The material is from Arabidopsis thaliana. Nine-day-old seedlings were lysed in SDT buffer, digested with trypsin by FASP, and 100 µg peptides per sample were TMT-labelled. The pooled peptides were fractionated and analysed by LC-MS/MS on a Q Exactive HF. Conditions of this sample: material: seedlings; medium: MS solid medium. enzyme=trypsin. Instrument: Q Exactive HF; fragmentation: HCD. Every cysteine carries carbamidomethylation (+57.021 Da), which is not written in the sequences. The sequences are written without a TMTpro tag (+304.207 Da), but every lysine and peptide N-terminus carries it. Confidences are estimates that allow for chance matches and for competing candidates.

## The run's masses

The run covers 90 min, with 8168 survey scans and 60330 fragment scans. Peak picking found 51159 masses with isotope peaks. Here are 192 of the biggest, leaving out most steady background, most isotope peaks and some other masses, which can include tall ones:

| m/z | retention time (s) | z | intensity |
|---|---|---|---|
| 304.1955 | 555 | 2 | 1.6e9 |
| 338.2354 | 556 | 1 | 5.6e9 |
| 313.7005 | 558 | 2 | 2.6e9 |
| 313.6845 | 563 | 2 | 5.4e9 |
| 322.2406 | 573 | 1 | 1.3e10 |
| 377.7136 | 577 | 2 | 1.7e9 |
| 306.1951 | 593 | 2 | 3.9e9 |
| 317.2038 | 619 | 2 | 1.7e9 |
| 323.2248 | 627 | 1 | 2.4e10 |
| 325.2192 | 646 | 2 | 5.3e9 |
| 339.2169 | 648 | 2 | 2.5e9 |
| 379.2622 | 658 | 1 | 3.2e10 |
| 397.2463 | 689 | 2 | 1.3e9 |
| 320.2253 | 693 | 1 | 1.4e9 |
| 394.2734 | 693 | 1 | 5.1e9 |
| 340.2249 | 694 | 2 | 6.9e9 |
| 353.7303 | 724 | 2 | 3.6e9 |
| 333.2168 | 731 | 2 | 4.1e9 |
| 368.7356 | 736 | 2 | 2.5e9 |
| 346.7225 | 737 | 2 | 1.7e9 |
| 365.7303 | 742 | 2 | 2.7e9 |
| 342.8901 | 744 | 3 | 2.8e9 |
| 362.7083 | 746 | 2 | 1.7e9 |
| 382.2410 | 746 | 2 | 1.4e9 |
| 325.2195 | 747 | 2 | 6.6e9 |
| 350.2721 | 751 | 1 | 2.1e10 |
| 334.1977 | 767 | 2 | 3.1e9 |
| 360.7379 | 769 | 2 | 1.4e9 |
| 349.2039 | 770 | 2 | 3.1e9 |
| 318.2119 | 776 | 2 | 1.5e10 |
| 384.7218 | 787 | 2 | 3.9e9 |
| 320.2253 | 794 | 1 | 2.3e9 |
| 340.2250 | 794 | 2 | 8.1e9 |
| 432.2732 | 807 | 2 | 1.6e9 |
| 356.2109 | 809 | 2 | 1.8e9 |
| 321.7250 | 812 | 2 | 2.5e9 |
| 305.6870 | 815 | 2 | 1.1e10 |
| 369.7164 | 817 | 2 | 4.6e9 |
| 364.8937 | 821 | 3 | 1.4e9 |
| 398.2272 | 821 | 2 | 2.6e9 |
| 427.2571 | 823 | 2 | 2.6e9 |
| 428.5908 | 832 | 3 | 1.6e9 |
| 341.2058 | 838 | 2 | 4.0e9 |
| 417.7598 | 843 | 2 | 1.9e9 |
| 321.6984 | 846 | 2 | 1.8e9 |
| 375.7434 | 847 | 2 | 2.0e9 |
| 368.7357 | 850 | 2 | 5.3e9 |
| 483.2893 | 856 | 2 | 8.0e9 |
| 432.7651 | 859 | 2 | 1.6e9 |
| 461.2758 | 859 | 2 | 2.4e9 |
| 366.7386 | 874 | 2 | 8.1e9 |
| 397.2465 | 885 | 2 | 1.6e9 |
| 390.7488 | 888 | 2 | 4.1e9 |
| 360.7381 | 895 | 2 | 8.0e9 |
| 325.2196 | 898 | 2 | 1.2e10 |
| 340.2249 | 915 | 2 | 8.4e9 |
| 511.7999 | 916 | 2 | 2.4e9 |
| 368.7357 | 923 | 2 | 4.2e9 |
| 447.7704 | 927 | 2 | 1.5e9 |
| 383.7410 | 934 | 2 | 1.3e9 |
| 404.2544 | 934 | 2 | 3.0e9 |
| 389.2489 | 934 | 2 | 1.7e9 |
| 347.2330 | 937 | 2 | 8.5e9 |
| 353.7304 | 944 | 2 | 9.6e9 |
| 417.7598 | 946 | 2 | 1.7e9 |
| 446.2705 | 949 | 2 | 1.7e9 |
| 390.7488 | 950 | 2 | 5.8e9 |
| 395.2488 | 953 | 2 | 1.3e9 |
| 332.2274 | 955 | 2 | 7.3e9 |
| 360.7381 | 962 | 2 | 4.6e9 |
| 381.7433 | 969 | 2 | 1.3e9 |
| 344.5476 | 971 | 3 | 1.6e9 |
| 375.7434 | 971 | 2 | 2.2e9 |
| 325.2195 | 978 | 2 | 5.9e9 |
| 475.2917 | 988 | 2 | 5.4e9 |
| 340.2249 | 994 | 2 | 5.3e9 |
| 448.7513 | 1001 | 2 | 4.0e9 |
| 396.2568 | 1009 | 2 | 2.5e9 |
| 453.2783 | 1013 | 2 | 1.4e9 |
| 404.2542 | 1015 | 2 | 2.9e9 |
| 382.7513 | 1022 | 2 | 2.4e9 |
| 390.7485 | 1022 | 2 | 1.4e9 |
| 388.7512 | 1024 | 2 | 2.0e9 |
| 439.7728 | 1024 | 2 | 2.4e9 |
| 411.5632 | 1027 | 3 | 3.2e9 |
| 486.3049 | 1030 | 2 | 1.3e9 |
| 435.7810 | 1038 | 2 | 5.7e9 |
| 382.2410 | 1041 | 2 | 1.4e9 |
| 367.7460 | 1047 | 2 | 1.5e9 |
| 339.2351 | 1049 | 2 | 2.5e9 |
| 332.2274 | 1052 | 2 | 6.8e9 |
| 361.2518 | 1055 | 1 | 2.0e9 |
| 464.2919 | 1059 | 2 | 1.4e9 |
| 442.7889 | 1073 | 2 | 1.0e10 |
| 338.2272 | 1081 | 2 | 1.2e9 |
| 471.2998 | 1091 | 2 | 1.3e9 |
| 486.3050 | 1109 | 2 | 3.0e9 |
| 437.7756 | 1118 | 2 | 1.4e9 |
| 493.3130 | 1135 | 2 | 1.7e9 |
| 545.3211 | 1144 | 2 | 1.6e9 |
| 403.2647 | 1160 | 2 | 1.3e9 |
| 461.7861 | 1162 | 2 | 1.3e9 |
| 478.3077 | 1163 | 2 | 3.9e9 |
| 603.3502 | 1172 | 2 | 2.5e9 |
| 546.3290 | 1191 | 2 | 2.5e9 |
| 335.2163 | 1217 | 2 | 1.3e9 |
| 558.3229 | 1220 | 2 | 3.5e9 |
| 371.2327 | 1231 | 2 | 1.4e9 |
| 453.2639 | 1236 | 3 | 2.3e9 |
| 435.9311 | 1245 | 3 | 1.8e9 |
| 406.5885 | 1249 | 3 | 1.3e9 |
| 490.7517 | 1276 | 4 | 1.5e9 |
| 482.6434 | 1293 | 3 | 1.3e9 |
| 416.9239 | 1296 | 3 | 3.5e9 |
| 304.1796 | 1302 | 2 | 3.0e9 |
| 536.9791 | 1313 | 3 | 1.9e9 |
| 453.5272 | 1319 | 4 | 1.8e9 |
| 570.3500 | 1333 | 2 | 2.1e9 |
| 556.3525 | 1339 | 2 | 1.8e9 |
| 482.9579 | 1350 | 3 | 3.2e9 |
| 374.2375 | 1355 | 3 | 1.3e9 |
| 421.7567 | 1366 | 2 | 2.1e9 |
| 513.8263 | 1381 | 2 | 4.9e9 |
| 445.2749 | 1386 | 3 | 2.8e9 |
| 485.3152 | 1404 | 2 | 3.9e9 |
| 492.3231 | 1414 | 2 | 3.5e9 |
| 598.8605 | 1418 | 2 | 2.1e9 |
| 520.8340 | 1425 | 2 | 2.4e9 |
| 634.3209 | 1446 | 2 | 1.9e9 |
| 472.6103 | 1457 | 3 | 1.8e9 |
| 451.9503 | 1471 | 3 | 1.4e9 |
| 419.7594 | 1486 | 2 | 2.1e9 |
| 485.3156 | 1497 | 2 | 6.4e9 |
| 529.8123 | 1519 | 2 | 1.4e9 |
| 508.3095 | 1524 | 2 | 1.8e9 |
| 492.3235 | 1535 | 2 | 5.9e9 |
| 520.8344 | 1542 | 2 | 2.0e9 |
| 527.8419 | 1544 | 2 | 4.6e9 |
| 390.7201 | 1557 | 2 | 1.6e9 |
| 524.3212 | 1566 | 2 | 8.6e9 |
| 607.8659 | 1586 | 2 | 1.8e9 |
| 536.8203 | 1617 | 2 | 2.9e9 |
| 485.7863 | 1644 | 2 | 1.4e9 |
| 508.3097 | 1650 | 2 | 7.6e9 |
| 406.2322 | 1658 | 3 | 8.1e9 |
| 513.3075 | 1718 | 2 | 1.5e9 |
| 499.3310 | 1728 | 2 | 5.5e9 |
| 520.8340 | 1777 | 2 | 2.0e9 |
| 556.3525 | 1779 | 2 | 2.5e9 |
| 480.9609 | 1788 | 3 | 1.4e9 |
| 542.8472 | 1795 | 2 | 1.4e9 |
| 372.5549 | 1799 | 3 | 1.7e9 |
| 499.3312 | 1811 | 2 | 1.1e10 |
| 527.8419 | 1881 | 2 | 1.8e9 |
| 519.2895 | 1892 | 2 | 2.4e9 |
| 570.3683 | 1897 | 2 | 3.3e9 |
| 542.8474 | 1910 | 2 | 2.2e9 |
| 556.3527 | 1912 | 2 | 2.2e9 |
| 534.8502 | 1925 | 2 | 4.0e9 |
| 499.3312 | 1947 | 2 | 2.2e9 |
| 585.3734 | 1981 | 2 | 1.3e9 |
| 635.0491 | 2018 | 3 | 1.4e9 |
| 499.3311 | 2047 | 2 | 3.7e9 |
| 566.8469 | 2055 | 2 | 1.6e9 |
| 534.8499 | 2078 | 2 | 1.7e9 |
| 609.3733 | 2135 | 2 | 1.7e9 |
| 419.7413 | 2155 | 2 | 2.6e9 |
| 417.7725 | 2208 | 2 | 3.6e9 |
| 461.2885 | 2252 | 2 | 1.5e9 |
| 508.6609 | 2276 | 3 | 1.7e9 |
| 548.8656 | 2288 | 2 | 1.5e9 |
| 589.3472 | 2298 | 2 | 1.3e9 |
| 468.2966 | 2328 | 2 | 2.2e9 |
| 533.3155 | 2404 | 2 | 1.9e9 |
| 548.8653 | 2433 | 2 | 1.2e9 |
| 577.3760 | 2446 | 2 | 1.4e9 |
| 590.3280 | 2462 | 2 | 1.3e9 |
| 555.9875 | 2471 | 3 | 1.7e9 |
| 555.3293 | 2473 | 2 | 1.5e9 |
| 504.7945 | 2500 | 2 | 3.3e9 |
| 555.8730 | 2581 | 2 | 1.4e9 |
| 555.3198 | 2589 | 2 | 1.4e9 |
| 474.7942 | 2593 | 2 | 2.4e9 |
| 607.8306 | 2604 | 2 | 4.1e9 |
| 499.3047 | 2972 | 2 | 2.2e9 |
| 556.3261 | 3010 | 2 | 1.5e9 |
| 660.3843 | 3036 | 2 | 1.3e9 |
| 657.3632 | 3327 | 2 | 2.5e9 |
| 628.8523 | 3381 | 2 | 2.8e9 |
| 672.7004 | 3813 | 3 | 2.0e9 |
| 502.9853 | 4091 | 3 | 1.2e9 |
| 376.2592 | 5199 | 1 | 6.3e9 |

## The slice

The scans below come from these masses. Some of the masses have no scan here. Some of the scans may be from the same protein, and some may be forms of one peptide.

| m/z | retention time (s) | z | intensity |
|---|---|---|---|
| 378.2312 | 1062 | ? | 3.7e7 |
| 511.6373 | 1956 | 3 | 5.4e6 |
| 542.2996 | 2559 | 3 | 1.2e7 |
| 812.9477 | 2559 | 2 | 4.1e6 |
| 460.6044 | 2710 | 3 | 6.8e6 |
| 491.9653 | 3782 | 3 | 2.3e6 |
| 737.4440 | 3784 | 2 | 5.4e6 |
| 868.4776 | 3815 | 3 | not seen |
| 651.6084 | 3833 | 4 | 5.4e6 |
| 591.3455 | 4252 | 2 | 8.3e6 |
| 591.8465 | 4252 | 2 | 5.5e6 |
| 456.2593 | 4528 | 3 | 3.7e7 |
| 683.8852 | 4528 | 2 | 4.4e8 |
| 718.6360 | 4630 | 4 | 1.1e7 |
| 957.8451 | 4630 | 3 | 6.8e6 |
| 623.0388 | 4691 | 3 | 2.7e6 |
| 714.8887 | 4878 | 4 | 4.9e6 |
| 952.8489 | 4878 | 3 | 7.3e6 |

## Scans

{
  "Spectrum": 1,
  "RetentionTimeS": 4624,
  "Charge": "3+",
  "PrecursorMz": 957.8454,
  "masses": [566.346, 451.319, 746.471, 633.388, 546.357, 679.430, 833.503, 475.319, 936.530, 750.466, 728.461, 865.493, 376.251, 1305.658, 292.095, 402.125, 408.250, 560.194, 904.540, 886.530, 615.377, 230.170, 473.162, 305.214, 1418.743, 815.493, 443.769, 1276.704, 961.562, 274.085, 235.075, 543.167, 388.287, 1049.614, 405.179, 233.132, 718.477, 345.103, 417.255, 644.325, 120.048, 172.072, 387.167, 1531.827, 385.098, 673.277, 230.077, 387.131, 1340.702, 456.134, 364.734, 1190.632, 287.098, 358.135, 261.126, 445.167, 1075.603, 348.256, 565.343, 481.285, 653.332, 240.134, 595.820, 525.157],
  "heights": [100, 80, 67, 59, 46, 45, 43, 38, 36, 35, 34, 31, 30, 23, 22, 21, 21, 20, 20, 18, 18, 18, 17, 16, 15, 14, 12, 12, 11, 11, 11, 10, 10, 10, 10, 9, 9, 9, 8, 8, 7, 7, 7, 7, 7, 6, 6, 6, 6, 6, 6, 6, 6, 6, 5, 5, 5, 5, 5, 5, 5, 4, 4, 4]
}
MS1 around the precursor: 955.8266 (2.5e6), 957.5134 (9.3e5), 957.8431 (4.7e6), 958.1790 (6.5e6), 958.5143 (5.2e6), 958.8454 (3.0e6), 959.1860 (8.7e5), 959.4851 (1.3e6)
Peptide: AVASISAGNDDLIGSM(ox)IADAIDK
Confidence in the match: 99%
Other possibilities: none in contention
From: Chaperonin 60 subunit alpha 1, chloroplastic (CPN60A1, P21238)
Assignments: [(172.072, "int. GN"), (230.077, "int. ND"), (233.132, "int. M(ox)I-CO"), (235.075, "int. SM(ox)"), (261.126, "int. M(ox)I"), (274.085, "int. GSM(ox)-H2O"), (287.098, "int. GND"), (292.095, "int. GSM(ox)"), (305.214, "intact tag"), (345.103, "int. NDD"), (348.256, "a(1)"), (358.135, "int. AGND"), (376.251, "b(1)"), (402.125, "int. GNDD"), (405.179, "int. IGSM(ox)"), (451.319, "y(1)"), (475.319, "b(2)"), (546.357, "b(3)"), (566.346, "y(2)"), (615.377, "b(4)-H2O"), (633.388, "b(4)"), (679.430, "y(3)"), (718.477, "a(5)"), (728.461, "b(5)-H2O"), (746.471, "b(5)"), (750.466, "y(4)"), (815.493, "b(6)-H2O"), (833.503, "b(6)"), (865.493, "y(5)"), (886.530, "b(7)-H2O"), (904.540, "b(7)"), (936.530, "y(6)"), (961.562, "b(8)"), (1049.614, "y(7)"), (1075.603, "b(9)"), (1190.632, "b(10)"), (1276.704, "y(10)-CH4SO"), (1305.658, "b(11)"), (1340.702, "y(10)"), (1418.743, "b(12)"), (1531.827, "b(13)")]

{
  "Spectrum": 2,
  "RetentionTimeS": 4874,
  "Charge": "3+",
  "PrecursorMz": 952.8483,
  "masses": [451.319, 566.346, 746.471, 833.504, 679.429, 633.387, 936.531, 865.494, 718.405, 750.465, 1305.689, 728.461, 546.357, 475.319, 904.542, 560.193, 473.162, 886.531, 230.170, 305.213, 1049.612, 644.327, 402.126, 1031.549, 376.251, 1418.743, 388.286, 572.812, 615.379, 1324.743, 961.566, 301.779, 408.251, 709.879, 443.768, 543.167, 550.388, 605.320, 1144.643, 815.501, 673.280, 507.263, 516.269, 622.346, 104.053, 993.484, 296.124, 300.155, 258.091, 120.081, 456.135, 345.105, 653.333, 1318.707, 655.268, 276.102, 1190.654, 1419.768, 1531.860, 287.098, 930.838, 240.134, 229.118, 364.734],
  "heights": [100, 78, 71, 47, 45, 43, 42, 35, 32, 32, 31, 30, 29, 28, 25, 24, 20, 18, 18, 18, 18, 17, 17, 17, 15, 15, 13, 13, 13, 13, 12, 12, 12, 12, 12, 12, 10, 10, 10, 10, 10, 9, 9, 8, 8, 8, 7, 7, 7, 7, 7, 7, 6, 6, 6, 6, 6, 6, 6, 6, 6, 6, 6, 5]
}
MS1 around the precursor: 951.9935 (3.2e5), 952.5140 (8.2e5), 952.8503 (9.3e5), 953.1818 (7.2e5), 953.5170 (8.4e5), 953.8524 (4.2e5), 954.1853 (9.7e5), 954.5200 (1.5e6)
Peptide: AVASISAGNDDLIGSMIADAIDK with an M+1 precursor
Confidence in the match: 99%
Other possibilities: none in contention
From: Chaperonin 60 subunit alpha 1, chloroplastic (CPN60A1, P21238)
Assignments: [(104.053, "immonium M"), (229.118, "int. DL"), (258.091, "int. GSM-H2O"), (276.102, "int. GSM"), (287.098, "int. GND"), (300.155, "int. IAD"), (305.213, "intact tag"), (345.105, "int. NDD"), (376.251, "b(1)"), (402.126, "int. GNDD"), (451.319, "y(1)"), (475.319, "b(2)"), (546.357, "b(3)"), (566.346, "y(2)"), (615.379, "b(4)-H2O"), (633.387, "b(4)"), (679.429, "y(3)"), (728.461, "b(5)-H2O"), (746.471, "b(5)"), (750.465, "y(4)"), (833.504, "b(6)"), (865.494, "y(5)"), (886.531, "b(7)-H2O"), (904.542, "b(7)"), (936.531, "y(6)"), (961.566, "b(8)"), (1049.612, "y(7)"), (1418.743, "b(12)")]

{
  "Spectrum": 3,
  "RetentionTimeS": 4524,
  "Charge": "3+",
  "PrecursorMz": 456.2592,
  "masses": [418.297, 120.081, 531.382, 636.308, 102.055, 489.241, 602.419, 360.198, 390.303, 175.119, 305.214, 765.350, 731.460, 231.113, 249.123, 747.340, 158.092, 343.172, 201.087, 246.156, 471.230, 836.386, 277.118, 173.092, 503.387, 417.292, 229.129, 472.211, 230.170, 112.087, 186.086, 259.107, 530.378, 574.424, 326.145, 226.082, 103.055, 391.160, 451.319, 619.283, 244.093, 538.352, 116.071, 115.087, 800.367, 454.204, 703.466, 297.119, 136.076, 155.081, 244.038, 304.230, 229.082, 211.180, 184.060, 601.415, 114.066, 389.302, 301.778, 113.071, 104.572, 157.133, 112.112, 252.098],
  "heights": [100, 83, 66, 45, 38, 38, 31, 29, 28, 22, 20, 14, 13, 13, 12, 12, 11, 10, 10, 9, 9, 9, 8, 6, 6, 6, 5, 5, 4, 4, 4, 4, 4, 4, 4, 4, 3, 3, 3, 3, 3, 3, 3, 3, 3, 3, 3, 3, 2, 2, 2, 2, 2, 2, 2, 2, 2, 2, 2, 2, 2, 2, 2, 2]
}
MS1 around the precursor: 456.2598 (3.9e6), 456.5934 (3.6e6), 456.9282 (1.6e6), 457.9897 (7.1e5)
Peptide: LLAEFENAR
Confidence in the match: 99%
Other possibilities: none in contention
From: Chaperonin 60 subunit alpha 1, chloroplastic (CPN60A1, P21238)
Assignments: [(102.055, "immonium E"), (112.087, "immonium R-NH3"), (120.081, "immonium F"), (158.092, "y(1)-NH3"), (173.092, "int. AE-CO"), (175.119, "y(1)"), (186.086, "int. NA"), (201.087, "int. AE"), (226.082, "int. EN-H2O"), (229.129, "y(2)-NH3"), (244.093, "int. EN"), (246.156, "y(2)"), (249.123, "int. EF-CO"), (259.107, "int. EF-H2O"), (277.118, "int. EF"), (305.214, "intact tag"), (343.172, "y(3)-NH3"), (360.198, "y(3)"), (390.303, "a(1)"), (391.160, "int. FEN"), (418.297, "b(1)"), (471.230, "y(4)-H2O"), (472.211, "y(4)-NH3"), (489.241, "y(4)"), (503.387, "a(2)"), (531.382, "b(2)"), (574.424, "a(3)"), (602.419, "b(3)"), (619.283, "y(5)-NH3"), (636.308, "y(5)"), (703.466, "a(4)"), (731.460, "b(4)"), (747.340, "y(6)-H2O"), (765.350, "y(6)"), (836.386, "y(7)")]

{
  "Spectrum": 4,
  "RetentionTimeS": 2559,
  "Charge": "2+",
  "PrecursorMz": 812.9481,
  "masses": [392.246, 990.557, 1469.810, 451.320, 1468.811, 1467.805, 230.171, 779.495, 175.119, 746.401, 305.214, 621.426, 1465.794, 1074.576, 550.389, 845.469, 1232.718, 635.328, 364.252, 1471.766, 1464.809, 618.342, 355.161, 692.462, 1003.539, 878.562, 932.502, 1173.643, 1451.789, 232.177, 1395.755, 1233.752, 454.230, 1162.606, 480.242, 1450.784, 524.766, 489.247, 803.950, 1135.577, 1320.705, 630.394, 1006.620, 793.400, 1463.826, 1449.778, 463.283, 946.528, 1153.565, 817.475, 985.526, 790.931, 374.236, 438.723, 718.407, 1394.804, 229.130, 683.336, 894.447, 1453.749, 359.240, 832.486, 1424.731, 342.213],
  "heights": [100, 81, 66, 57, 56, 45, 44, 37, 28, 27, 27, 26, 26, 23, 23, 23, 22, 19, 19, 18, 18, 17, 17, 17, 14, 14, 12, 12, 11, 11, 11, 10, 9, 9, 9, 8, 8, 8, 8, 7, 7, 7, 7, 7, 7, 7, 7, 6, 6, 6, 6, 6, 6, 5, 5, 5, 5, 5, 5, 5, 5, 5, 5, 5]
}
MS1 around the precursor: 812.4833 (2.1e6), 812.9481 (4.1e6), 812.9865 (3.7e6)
Peptide: SAGDGTTTASILAR
Confidence in the match: 99%
Other possibilities: none in contention
From: Chaperonin 60 subunit alpha 1, chloroplastic (CPN60A1, P21238)
Assignments: [(175.119, "y(1)"), (229.130, "y(2)-NH3"), (305.214, "intact tag"), (342.213, "y(3)-NH3"), (359.240, "y(3)"), (364.252, "a(1)"), (392.246, "b(1)"), (463.283, "b(2)"), (630.394, "y(6)"), (635.328, "b(4)"), (793.400, "b(6)"), (832.486, "y(8)"), (894.447, "b(7)"), (990.557, "y(10)"), (1153.565, "b(10)"), (1162.606, "y(12)")]

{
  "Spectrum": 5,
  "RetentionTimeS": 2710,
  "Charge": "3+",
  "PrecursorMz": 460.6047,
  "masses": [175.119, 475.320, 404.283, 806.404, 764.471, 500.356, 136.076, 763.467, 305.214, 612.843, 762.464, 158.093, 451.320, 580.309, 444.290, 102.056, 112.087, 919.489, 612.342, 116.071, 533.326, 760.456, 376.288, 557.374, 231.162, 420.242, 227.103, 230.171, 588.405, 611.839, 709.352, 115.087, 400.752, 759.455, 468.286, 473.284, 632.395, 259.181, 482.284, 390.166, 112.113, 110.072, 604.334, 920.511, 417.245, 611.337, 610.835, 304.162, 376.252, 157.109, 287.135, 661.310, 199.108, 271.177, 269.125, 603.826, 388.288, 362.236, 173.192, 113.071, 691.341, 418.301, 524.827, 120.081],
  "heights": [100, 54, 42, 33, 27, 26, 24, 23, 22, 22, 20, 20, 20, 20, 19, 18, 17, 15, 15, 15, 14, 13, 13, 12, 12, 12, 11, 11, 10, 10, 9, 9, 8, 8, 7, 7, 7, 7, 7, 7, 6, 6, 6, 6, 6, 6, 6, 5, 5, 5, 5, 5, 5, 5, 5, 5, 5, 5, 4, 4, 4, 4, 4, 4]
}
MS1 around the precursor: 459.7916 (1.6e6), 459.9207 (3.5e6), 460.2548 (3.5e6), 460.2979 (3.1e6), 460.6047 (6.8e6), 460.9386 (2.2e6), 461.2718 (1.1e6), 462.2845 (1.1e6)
Peptide: RLPEYLER
Confidence in the match: 99%
Other possibilities: none in contention
From: Probable inactive ATP-dependent zinc metalloprotease FTSHI 2, chloroplastic (FTSHI2, A8MPR5)
Assignments: [(102.056, "immonium E"), (112.087, "immonium R-NH3"), (136.076, "immonium Y"), (157.109, "y(1)-H2O"), (158.093, "y(1)-NH3"), (175.119, "y(1)"), (231.162, "b(1)^2+"), (287.135, "y(2)-NH3"), (304.162, "y(2)"), (305.214, "intact tag"), (390.166, "int. PEY"), (400.752, "b(4)^2+"), (417.245, "y(3)"), (482.284, "b(5)^2+"), (557.374, "b(2)-NH3"), (580.309, "y(4)"), (691.341, "y(5)-H2O"), (709.352, "y(5)"), (806.404, "y(6)"), (919.489, "y(7)")]

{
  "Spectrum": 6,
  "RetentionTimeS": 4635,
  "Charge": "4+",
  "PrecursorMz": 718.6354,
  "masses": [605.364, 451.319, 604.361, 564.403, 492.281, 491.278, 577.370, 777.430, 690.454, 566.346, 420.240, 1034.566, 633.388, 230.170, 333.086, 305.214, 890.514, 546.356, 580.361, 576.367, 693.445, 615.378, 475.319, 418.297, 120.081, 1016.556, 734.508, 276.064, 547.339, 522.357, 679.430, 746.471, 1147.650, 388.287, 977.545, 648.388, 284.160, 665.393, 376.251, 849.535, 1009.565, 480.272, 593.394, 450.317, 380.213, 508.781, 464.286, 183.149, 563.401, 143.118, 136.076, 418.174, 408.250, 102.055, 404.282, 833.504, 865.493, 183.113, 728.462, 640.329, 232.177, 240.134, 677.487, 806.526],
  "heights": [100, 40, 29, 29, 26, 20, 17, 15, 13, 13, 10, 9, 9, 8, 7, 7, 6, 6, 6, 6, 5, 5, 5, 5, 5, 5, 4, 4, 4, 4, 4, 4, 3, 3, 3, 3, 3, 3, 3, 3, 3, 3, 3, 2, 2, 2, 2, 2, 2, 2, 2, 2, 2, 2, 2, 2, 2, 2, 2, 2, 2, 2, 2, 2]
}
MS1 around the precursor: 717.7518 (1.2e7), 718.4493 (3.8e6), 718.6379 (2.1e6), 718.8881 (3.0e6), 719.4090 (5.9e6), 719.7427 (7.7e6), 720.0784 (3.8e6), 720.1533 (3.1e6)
Same neutral mass as scan 1, at another charge and at about the same time. Shared peaks include that scan's b(3), b(4), b(5), b(6), y(1), y(2), y(3) and y(5).
Peptide: AVASISAGNDDLIGSM(ox)IADAIDK
Confidence in the match: 90%
Other possibilities: none in contention
From: Chaperonin 60 subunit alpha 1, chloroplastic (CPN60A1, P21238)
Assignments: [(305.214, "intact tag"), (376.251, "b(1)"), (451.319, "y(1)"), (475.319, "b(2)"), (546.356, "b(3)"), (566.346, "y(2)"), (615.378, "b(4)-H2O"), (633.388, "b(4)"), (679.430, "y(3)"), (728.462, "b(5)-H2O"), (746.471, "b(5)"), (833.504, "b(6)"), (865.493, "y(5)")]
Looks chimeric with: IETELSGICDGILK, 3+, precursor 719.41. Ions: b(2) 547.339, y(2) 564.403, b(3) 648.388, y(3) 677.487, y(4) 734.508, b(4) 777.430, y(5) 849.535, b(5) 890.514, b(6) 977.545, y(6) 1009.565, b(7) 1034.566, b(8) 1147.650

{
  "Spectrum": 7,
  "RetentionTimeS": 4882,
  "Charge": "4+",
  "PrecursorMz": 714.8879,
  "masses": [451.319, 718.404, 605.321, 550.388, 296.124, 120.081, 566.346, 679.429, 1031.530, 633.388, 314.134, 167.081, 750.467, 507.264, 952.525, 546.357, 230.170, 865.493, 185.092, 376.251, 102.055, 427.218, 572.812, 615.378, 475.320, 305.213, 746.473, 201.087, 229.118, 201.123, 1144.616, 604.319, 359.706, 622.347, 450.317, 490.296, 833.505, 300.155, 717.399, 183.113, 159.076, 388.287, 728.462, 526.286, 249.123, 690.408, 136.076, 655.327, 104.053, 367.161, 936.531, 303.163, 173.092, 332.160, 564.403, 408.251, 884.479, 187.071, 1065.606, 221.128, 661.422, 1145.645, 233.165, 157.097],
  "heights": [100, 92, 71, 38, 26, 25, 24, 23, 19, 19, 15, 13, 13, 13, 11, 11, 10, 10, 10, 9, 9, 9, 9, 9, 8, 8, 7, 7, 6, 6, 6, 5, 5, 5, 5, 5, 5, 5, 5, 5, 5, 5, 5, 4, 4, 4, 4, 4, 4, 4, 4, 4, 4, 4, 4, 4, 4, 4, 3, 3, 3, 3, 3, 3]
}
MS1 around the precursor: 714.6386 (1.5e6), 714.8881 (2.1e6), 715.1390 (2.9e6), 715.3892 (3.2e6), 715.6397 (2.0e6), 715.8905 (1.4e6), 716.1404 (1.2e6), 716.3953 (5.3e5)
Peptide: AVASISAGNDDLIGSMIADAIDK with an M+1 precursor
Confidence in the match: 80%
Other possibilities: AVASISAGN(deam)DDLIGSMIADAIDK - 15%
From: Chaperonin 60 subunit alpha 1, chloroplastic (CPN60A1, P21238)
Assignments for the leading candidate: [(104.053, "immonium M"), (300.155, "int. IAD"), (305.213, "intact tag"), (376.251, "b(1)"), (451.319, "y(1)"), (475.320, "b(2)"), (546.357, "b(3)"), (566.346, "y(2)"), (615.378, "b(4)-H2O"), (633.388, "b(4)"), (661.422, "y(3)-H2O"), (679.429, "y(3)"), (728.462, "b(5)-H2O"), (746.473, "b(5)"), (750.467, "y(4)"), (833.505, "b(6)"), (865.493, "y(5)"), (936.531, "y(6)")]

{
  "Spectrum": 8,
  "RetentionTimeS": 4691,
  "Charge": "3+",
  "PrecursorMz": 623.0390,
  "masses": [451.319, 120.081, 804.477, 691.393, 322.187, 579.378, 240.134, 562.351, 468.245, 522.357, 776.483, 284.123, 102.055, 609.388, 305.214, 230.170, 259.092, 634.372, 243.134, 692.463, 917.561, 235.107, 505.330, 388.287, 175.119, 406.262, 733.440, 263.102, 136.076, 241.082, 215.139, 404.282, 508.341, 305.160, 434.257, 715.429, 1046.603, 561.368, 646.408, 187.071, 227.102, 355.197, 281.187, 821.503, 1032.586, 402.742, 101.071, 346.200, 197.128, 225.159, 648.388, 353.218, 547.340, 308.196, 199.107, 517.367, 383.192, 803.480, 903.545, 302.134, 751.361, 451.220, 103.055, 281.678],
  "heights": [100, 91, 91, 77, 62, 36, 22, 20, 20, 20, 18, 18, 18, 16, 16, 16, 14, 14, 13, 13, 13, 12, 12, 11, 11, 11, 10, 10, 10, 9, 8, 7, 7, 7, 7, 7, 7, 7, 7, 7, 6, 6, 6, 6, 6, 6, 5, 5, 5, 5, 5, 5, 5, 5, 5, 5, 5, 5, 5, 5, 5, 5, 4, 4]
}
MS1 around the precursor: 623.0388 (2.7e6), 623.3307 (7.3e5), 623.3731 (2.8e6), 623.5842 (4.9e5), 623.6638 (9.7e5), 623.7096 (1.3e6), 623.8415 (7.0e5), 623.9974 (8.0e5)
Peptide: TVQ(deam)GLIEELQK
Confidence in the match: 99%
Other possibilities: none in contention
From: Chaperonin 60 subunit alpha 1, chloroplastic (CPN60A1, P21238)
Assignments: [(101.071, "immonium Q"), (102.055, "immonium E"), (187.071, "int. Q(deam)G"), (215.139, "int. IE-CO"), (241.082, "int. EE-H2O"), (243.134, "int. IE"), (259.092, "int. EE"), (281.678, "y(2)-NH3^2+"), (305.214, "intact tag"), (402.742, "y(4)-NH3^2+"), (406.262, "b(1)"), (451.319, "y(1)"), (505.330, "b(2)"), (561.368, "y(2)-H2O"), (562.351, "y(2)-NH3"), (579.378, "y(2)"), (634.372, "b(3)"), (691.393, "b(4)"), (692.463, "y(3)"), (776.483, "a(5)"), (804.477, "b(5)"), (821.503, "y(4)"), (917.561, "b(6)"), (1046.603, "b(7)")]

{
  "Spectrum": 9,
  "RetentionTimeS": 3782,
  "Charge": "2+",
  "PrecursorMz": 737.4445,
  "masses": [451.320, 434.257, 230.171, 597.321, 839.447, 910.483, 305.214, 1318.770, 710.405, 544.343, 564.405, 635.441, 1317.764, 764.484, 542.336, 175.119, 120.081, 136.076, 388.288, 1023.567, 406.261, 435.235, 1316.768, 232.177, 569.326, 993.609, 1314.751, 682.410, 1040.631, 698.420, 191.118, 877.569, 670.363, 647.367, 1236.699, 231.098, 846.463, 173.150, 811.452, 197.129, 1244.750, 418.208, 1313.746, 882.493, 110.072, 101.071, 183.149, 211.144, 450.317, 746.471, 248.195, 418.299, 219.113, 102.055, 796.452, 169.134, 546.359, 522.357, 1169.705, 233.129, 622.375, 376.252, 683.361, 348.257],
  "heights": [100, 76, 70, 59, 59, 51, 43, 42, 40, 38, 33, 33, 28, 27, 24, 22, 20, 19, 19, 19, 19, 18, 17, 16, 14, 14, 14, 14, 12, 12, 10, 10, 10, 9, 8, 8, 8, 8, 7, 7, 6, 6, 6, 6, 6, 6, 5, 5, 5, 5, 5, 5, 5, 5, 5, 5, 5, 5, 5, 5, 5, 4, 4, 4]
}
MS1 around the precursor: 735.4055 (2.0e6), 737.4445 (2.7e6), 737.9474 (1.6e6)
Peptide: EYIEALK
Confidence in the match: 90%
Other possibilities: none in contention
From: Glutathione S-transferase U22 (GSTU22, Q8GYM1)
Assignments: [(102.055, "immonium E"), (136.076, "immonium Y"), (305.214, "intact tag"), (406.261, "a(1)"), (434.257, "b(1)"), (451.320, "y(1)"), (564.405, "y(2)"), (569.326, "a(2)"), (597.321, "b(2)"), (635.441, "y(3)"), (682.410, "a(3)"), (710.405, "b(3)"), (746.471, "y(4)-H2O"), (764.484, "y(4)"), (811.452, "a(4)"), (839.447, "b(4)"), (877.569, "y(5)"), (882.493, "a(5)"), (910.483, "b(5)"), (1023.567, "b(6)"), (1040.631, "y(6)")]

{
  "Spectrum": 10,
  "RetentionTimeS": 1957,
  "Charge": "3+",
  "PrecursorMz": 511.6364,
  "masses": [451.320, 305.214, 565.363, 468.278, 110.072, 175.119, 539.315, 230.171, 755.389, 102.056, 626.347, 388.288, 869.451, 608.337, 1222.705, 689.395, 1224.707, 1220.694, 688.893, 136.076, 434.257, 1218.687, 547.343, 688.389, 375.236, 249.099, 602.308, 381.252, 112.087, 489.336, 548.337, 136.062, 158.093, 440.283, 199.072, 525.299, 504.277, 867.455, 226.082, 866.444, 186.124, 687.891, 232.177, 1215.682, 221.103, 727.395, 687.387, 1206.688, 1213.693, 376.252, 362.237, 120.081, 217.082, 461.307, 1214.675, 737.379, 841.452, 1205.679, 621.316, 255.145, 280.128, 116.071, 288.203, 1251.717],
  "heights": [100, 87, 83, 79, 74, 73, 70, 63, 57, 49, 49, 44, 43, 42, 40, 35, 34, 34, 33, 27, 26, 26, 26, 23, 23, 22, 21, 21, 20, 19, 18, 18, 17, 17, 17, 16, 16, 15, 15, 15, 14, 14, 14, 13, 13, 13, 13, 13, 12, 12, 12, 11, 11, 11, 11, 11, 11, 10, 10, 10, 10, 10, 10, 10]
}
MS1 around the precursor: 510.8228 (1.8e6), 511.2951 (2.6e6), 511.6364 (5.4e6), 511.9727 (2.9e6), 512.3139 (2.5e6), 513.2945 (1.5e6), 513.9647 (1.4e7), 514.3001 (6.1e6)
Peptide: KYEESLR
Confidence in the match: 80%
Other possibilities: none in contention
From: Probable inactive ATP-dependent zinc metalloprotease FTSHI 2, chloroplastic (FTSHI2, A8MPR5), if the peptide is right
Assignments: [(102.056, "immonium E"), (112.087, "immonium R-NH3"), (136.076, "immonium Y"), (158.093, "y(1)-NH3"), (175.119, "y(1)"), (288.203, "y(2)"), (305.214, "intact tag"), (375.236, "y(3)"), (504.277, "y(4)")]

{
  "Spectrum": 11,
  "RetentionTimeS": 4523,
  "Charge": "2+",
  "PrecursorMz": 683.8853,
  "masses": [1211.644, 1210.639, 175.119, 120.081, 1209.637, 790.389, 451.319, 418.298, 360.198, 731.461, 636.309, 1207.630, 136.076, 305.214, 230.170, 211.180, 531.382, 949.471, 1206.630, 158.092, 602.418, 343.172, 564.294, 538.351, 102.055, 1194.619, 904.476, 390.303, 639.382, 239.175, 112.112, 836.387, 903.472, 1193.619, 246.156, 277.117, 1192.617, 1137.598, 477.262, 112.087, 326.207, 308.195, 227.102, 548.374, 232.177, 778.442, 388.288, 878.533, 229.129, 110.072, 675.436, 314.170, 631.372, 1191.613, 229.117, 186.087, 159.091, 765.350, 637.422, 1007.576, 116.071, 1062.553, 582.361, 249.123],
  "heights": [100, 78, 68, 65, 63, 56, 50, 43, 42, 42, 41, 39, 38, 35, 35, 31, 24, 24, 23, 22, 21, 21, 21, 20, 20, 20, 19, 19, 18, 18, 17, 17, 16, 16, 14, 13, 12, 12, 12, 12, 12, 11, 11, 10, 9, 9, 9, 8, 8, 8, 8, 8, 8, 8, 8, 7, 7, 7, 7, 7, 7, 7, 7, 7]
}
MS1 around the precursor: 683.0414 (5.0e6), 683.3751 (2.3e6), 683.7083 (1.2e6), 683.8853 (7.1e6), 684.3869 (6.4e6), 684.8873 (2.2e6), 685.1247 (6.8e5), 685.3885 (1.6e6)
The same neutral mass as scan 3, at another charge and at about the same time. Shared peaks include scan 3's b(3), b(4), y(1), y(2), y(3), y(5), y(6) and y(7).
Peptide: LLAEFENAR
Confidence in the match: 99%
Other possibilities: none in contention
From: Chaperonin 60 subunit alpha 1, chloroplastic (CPN60A1, P21238)
Assignments: [(102.055, "immonium E"), (112.087, "immonium R-NH3"), (120.081, "immonium F"), (158.092, "y(1)-NH3"), (175.119, "y(1)"), (229.129, "y(2)-NH3"), (246.156, "y(2)"), (305.214, "intact tag"), (314.170, "int. LAE"), (343.172, "y(3)-NH3"), (360.198, "y(3)"), (390.303, "a(1)"), (418.298, "b(1)"), (531.382, "b(2)"), (602.418, "b(3)"), (636.309, "y(5)"), (731.461, "b(4)"), (765.350, "y(6)"), (836.387, "y(7)"), (878.533, "b(5)"), (949.471, "y(8)"), (1007.576, "b(6)")]

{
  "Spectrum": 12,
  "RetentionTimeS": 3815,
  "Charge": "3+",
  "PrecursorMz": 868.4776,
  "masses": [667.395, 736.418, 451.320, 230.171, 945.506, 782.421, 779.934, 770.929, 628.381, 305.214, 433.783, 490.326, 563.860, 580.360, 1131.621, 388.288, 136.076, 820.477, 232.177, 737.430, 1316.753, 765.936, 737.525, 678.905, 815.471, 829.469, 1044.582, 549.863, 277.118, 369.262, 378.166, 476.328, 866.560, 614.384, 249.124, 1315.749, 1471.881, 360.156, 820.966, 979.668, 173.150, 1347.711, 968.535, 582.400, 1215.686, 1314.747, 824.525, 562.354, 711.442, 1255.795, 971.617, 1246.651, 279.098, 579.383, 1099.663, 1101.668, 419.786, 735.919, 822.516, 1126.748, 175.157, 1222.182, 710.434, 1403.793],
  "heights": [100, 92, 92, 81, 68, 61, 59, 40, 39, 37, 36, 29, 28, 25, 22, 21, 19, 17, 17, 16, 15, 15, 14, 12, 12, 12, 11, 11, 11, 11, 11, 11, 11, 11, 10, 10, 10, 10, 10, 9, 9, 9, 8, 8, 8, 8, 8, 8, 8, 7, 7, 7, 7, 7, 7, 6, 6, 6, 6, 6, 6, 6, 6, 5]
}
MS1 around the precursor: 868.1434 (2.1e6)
Peptide: KELFETDSVYDSEK with an M+1 precursor
Confidence in the match: 99%
Other possibilities: none in contention
From: Chaperonin 60 subunit alpha 1, chloroplastic (CPN60A1, P21238)
Assignments: [(136.076, "immonium Y"), (249.124, "int. FE-CO"), (277.118, "int. FE"), (279.098, "int. YD"), (305.214, "intact tag"), (360.156, "int. FET-H2O"), (369.262, "b(1)^2+"), (378.166, "int. FET"), (433.783, "b(2)^2+"), (451.320, "y(1)"), (490.326, "b(3)^2+"), (562.354, "y(2)-H2O"), (563.860, "b(4)^2+"), (580.360, "y(2)"), (628.381, "b(5)^2+"), (667.395, "y(3)"), (678.905, "b(6)^2+"), (736.418, "b(7)^2+"), (770.929, "b(8)-H2O^2+"), (779.934, "b(8)^2+"), (782.421, "y(4)"), (829.469, "b(9)^2+"), (866.560, "b(2)")]

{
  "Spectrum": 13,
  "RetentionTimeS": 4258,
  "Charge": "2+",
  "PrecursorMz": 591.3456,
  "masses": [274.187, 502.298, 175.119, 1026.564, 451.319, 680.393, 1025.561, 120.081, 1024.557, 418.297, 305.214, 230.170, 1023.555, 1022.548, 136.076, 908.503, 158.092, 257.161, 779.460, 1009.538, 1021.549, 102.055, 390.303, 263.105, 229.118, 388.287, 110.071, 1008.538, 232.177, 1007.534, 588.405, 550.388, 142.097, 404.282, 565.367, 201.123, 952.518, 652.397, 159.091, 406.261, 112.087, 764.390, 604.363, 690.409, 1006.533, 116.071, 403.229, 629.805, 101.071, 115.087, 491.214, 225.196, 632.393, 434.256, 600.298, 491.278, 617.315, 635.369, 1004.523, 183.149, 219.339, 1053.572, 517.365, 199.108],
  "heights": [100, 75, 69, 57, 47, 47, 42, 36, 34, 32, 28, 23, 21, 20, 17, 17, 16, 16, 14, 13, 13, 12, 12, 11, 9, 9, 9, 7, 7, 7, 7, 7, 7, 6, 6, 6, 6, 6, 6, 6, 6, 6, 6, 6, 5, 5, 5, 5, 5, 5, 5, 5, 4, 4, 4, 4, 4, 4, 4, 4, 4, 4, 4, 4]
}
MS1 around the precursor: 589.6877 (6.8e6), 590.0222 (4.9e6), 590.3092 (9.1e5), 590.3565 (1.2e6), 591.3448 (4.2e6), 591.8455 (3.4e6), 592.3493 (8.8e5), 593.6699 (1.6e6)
Peptide: LFDVEVR
Confidence in the match: 98%
Other possibilities: none in contention
From: hypothetical protein (AT9943_LOCUS16460, A0A7G2F0D8)
Assignments: [(102.055, "immonium E"), (112.087, "immonium R-NH3"), (120.081, "immonium F"), (158.092, "y(1)-NH3"), (175.119, "y(1)"), (201.123, "int. VE-CO"), (229.118, "int. VE"), (257.161, "y(2)-NH3"), (274.187, "y(2)"), (305.214, "intact tag"), (390.303, "a(1)"), (403.229, "y(3)"), (418.297, "b(1)"), (491.214, "int. FDVE"), (502.298, "y(4)"), (565.367, "b(2)"), (600.298, "y(5)-NH3"), (652.397, "a(3)"), (680.393, "b(3)"), (764.390, "y(6)"), (779.460, "b(4)"), (908.503, "b(5)")]

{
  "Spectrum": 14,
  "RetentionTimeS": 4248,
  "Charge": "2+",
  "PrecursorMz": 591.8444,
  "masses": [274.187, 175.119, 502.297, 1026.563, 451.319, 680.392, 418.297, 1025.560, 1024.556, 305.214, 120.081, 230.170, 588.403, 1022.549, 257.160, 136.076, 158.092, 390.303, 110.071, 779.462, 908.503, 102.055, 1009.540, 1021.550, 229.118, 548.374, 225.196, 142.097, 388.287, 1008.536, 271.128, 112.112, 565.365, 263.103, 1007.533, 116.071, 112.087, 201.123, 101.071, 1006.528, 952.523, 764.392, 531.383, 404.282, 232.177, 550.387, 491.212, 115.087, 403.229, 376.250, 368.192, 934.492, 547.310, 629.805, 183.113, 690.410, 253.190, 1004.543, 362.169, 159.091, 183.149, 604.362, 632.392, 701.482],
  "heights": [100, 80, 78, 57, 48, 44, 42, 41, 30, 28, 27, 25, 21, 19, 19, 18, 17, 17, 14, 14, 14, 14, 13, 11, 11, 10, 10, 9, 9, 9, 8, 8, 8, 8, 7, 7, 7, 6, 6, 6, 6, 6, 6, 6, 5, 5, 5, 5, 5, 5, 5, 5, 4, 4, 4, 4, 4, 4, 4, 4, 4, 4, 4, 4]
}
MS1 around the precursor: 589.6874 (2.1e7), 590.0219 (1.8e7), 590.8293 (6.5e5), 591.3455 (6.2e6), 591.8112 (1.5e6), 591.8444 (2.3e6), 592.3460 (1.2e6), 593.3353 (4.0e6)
Peptide: LFDVEVR with an M+1 precursor
Confidence in the match: 99%
Other possibilities: none in contention
From: hypothetical protein (AT9943_LOCUS16460, A0A7G2F0D8)
Assignments: [(102.055, "immonium E"), (112.087, "immonium R-NH3"), (120.081, "immonium F"), (158.092, "y(1)-NH3"), (175.119, "y(1)"), (201.123, "int. VE-CO"), (229.118, "int. VE"), (257.160, "y(2)-NH3"), (263.103, "int. FD"), (274.187, "y(2)"), (305.214, "intact tag"), (362.169, "int. FDV"), (390.303, "a(1)"), (403.229, "y(3)"), (418.297, "b(1)"), (491.212, "int. FDVE"), (502.297, "y(4)"), (565.365, "b(2)"), (680.392, "b(3)"), (764.392, "y(6)"), (779.462, "b(4)"), (908.503, "b(5)")]

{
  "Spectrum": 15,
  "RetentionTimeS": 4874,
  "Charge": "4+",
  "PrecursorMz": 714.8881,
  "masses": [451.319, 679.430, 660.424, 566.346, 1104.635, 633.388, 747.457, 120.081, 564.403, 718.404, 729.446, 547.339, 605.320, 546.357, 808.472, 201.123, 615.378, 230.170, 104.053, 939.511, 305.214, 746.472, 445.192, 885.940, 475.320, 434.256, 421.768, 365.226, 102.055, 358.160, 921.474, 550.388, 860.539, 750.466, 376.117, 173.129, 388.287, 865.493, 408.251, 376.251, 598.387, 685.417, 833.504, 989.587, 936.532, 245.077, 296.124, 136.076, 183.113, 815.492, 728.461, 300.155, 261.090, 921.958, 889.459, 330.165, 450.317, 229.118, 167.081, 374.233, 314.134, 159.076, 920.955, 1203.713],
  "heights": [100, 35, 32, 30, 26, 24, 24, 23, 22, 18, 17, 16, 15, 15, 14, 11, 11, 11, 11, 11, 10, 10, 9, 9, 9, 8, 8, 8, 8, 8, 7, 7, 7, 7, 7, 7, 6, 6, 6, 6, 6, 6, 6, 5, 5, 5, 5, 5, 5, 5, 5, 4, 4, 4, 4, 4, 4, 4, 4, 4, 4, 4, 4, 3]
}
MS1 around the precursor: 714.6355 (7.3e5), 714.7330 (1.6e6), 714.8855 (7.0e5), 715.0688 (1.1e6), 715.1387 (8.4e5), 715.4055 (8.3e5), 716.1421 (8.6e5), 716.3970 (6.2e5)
Peptide: AVASISAGNDDLIGSMIADAIDK with an M+1 precursor
Confidence in the match: 85%
Other possibilities: AVASISAGN(deam)DDLIGSMIADAIDK - 15%
From: Chaperonin 60 subunit alpha 1, chloroplastic (CPN60A1, P21238)
Assignments for the leading candidate: [(104.053, "immonium M"), (300.155, "int. IAD"), (305.214, "intact tag"), (376.251, "b(1)"), (451.319, "y(1)"), (475.320, "b(2)"), (546.357, "b(3)"), (566.346, "y(2)"), (615.378, "b(4)-H2O"), (633.388, "b(4)"), (679.430, "y(3)"), (728.461, "b(5)-H2O"), (746.472, "b(5)"), (750.466, "y(4)"), (815.492, "b(6)-H2O"), (833.504, "b(6)"), (865.493, "y(5)"), (936.532, "y(6)")]

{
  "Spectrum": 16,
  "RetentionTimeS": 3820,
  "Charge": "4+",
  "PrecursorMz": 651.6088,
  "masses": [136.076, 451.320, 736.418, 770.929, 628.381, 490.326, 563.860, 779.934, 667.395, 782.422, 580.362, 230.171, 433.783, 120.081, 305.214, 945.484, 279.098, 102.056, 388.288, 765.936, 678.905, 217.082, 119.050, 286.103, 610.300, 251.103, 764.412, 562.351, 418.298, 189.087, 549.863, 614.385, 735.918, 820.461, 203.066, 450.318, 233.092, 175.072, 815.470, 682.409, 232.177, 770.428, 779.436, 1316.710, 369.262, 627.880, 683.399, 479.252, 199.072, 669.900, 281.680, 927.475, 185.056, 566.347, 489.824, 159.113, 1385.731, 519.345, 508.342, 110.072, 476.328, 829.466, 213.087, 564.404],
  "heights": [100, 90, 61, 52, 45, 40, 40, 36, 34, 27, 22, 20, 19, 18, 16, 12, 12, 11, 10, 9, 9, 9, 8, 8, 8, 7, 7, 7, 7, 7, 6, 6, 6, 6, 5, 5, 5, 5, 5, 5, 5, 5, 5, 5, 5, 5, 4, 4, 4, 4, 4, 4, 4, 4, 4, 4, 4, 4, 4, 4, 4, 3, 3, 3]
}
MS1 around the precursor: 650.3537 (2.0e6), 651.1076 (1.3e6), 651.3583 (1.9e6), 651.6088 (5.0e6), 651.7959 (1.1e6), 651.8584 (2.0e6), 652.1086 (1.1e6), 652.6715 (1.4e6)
Peptide: KELFETDSVYDSEK with an M+1 precursor
Confidence in the match: 99%
Other possibilities: none in contention
From: Chaperonin 60 subunit alpha 1, chloroplastic (CPN60A1, P21238)
Assignments: [(102.056, "immonium E"), (120.081, "immonium F"), (136.076, "immonium Y"), (175.072, "int. DS-CO"), (185.056, "int. DS-H2O"), (189.087, "int. TD-CO"), (199.072, "int. TD-H2O"), (203.066, "int. DS"), (217.082, "int. TD"), (251.103, "int. YD-CO"), (279.098, "int. YD"), (281.680, "y(2)-H2O^2+"), (305.214, "intact tag"), (369.262, "b(1)^2+"), (433.783, "b(2)^2+"), (451.320, "y(1)"), (490.326, "b(3)^2+"), (562.351, "y(2)-H2O"), (563.860, "b(4)^2+"), (580.362, "y(2)"), (628.381, "b(5)^2+"), (667.395, "y(3)"), (669.900, "b(6)-H2O^2+"), (678.905, "b(6)^2+"), (736.418, "b(7)^2+"), (764.412, "y(4)-H2O"), (770.929, "b(8)-H2O^2+"), (779.934, "b(8)^2+"), (782.422, "y(4)"), (820.461, "b(9)-H2O^2+"), (829.466, "b(9)^2+"), (927.475, "y(5)-H2O"), (945.484, "y(5)")]

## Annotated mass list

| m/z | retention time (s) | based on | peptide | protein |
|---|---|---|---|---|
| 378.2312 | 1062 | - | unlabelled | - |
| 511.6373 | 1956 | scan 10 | KYEESLR (uncertain) | FTSHI2, if the peptide is right |
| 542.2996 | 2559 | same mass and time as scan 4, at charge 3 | SAGDGTTTASILAR | CPN60A1 |
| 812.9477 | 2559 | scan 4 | SAGDGTTTASILAR | CPN60A1 |
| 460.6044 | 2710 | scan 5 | RLPEYLER | FTSHI2 |
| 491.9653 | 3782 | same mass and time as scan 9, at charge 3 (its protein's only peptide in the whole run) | EYIEALK | GSTU22 (rests on one peptide) |
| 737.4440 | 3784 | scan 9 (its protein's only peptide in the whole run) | EYIEALK | GSTU22 (rests on one peptide) |
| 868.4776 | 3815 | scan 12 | KELFETDSVYDSEK with an M+1 precursor | CPN60A1 |
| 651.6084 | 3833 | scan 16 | KELFETDSVYDSEK with an M+1 precursor | CPN60A1 |
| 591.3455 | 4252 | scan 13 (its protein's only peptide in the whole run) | LFDVEVR | hypothetical protein (A0A7G2F0D8) (rests on one peptide) |
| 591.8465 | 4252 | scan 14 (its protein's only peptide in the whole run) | LFDVEVR with an M+1 precursor | hypothetical protein (A0A7G2F0D8) (rests on one peptide) |
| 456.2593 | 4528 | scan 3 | LLAEFENAR | CPN60A1 |
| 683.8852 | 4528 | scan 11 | LLAEFENAR | CPN60A1 |
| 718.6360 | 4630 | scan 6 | AVASISAGNDDLIGSM(ox)IADAIDK | CPN60A1 |
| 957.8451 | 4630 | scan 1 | AVASISAGNDDLIGSM(ox)IADAIDK | CPN60A1 |
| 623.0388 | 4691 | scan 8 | TVQ(deam)GLIEELQK | CPN60A1 |
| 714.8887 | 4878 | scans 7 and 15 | AVASISAGNDDLIGSMIADAIDK with an M+1 precursor | CPN60A1 |
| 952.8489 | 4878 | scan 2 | AVASISAGNDDLIGSMIADAIDK with an M+1 precursor | CPN60A1 |

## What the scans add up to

- Scans 1, 2, 3, 4, 6, 7, 8, 11, 12, 15 and 16: 5 peptides of Chaperonin 60 subunit alpha 1, chloroplastic (CPN60A1, P21238). These scans cover residues 128-141, 167-177, 190-212, 255-263 and 395-408 of its 586 residues.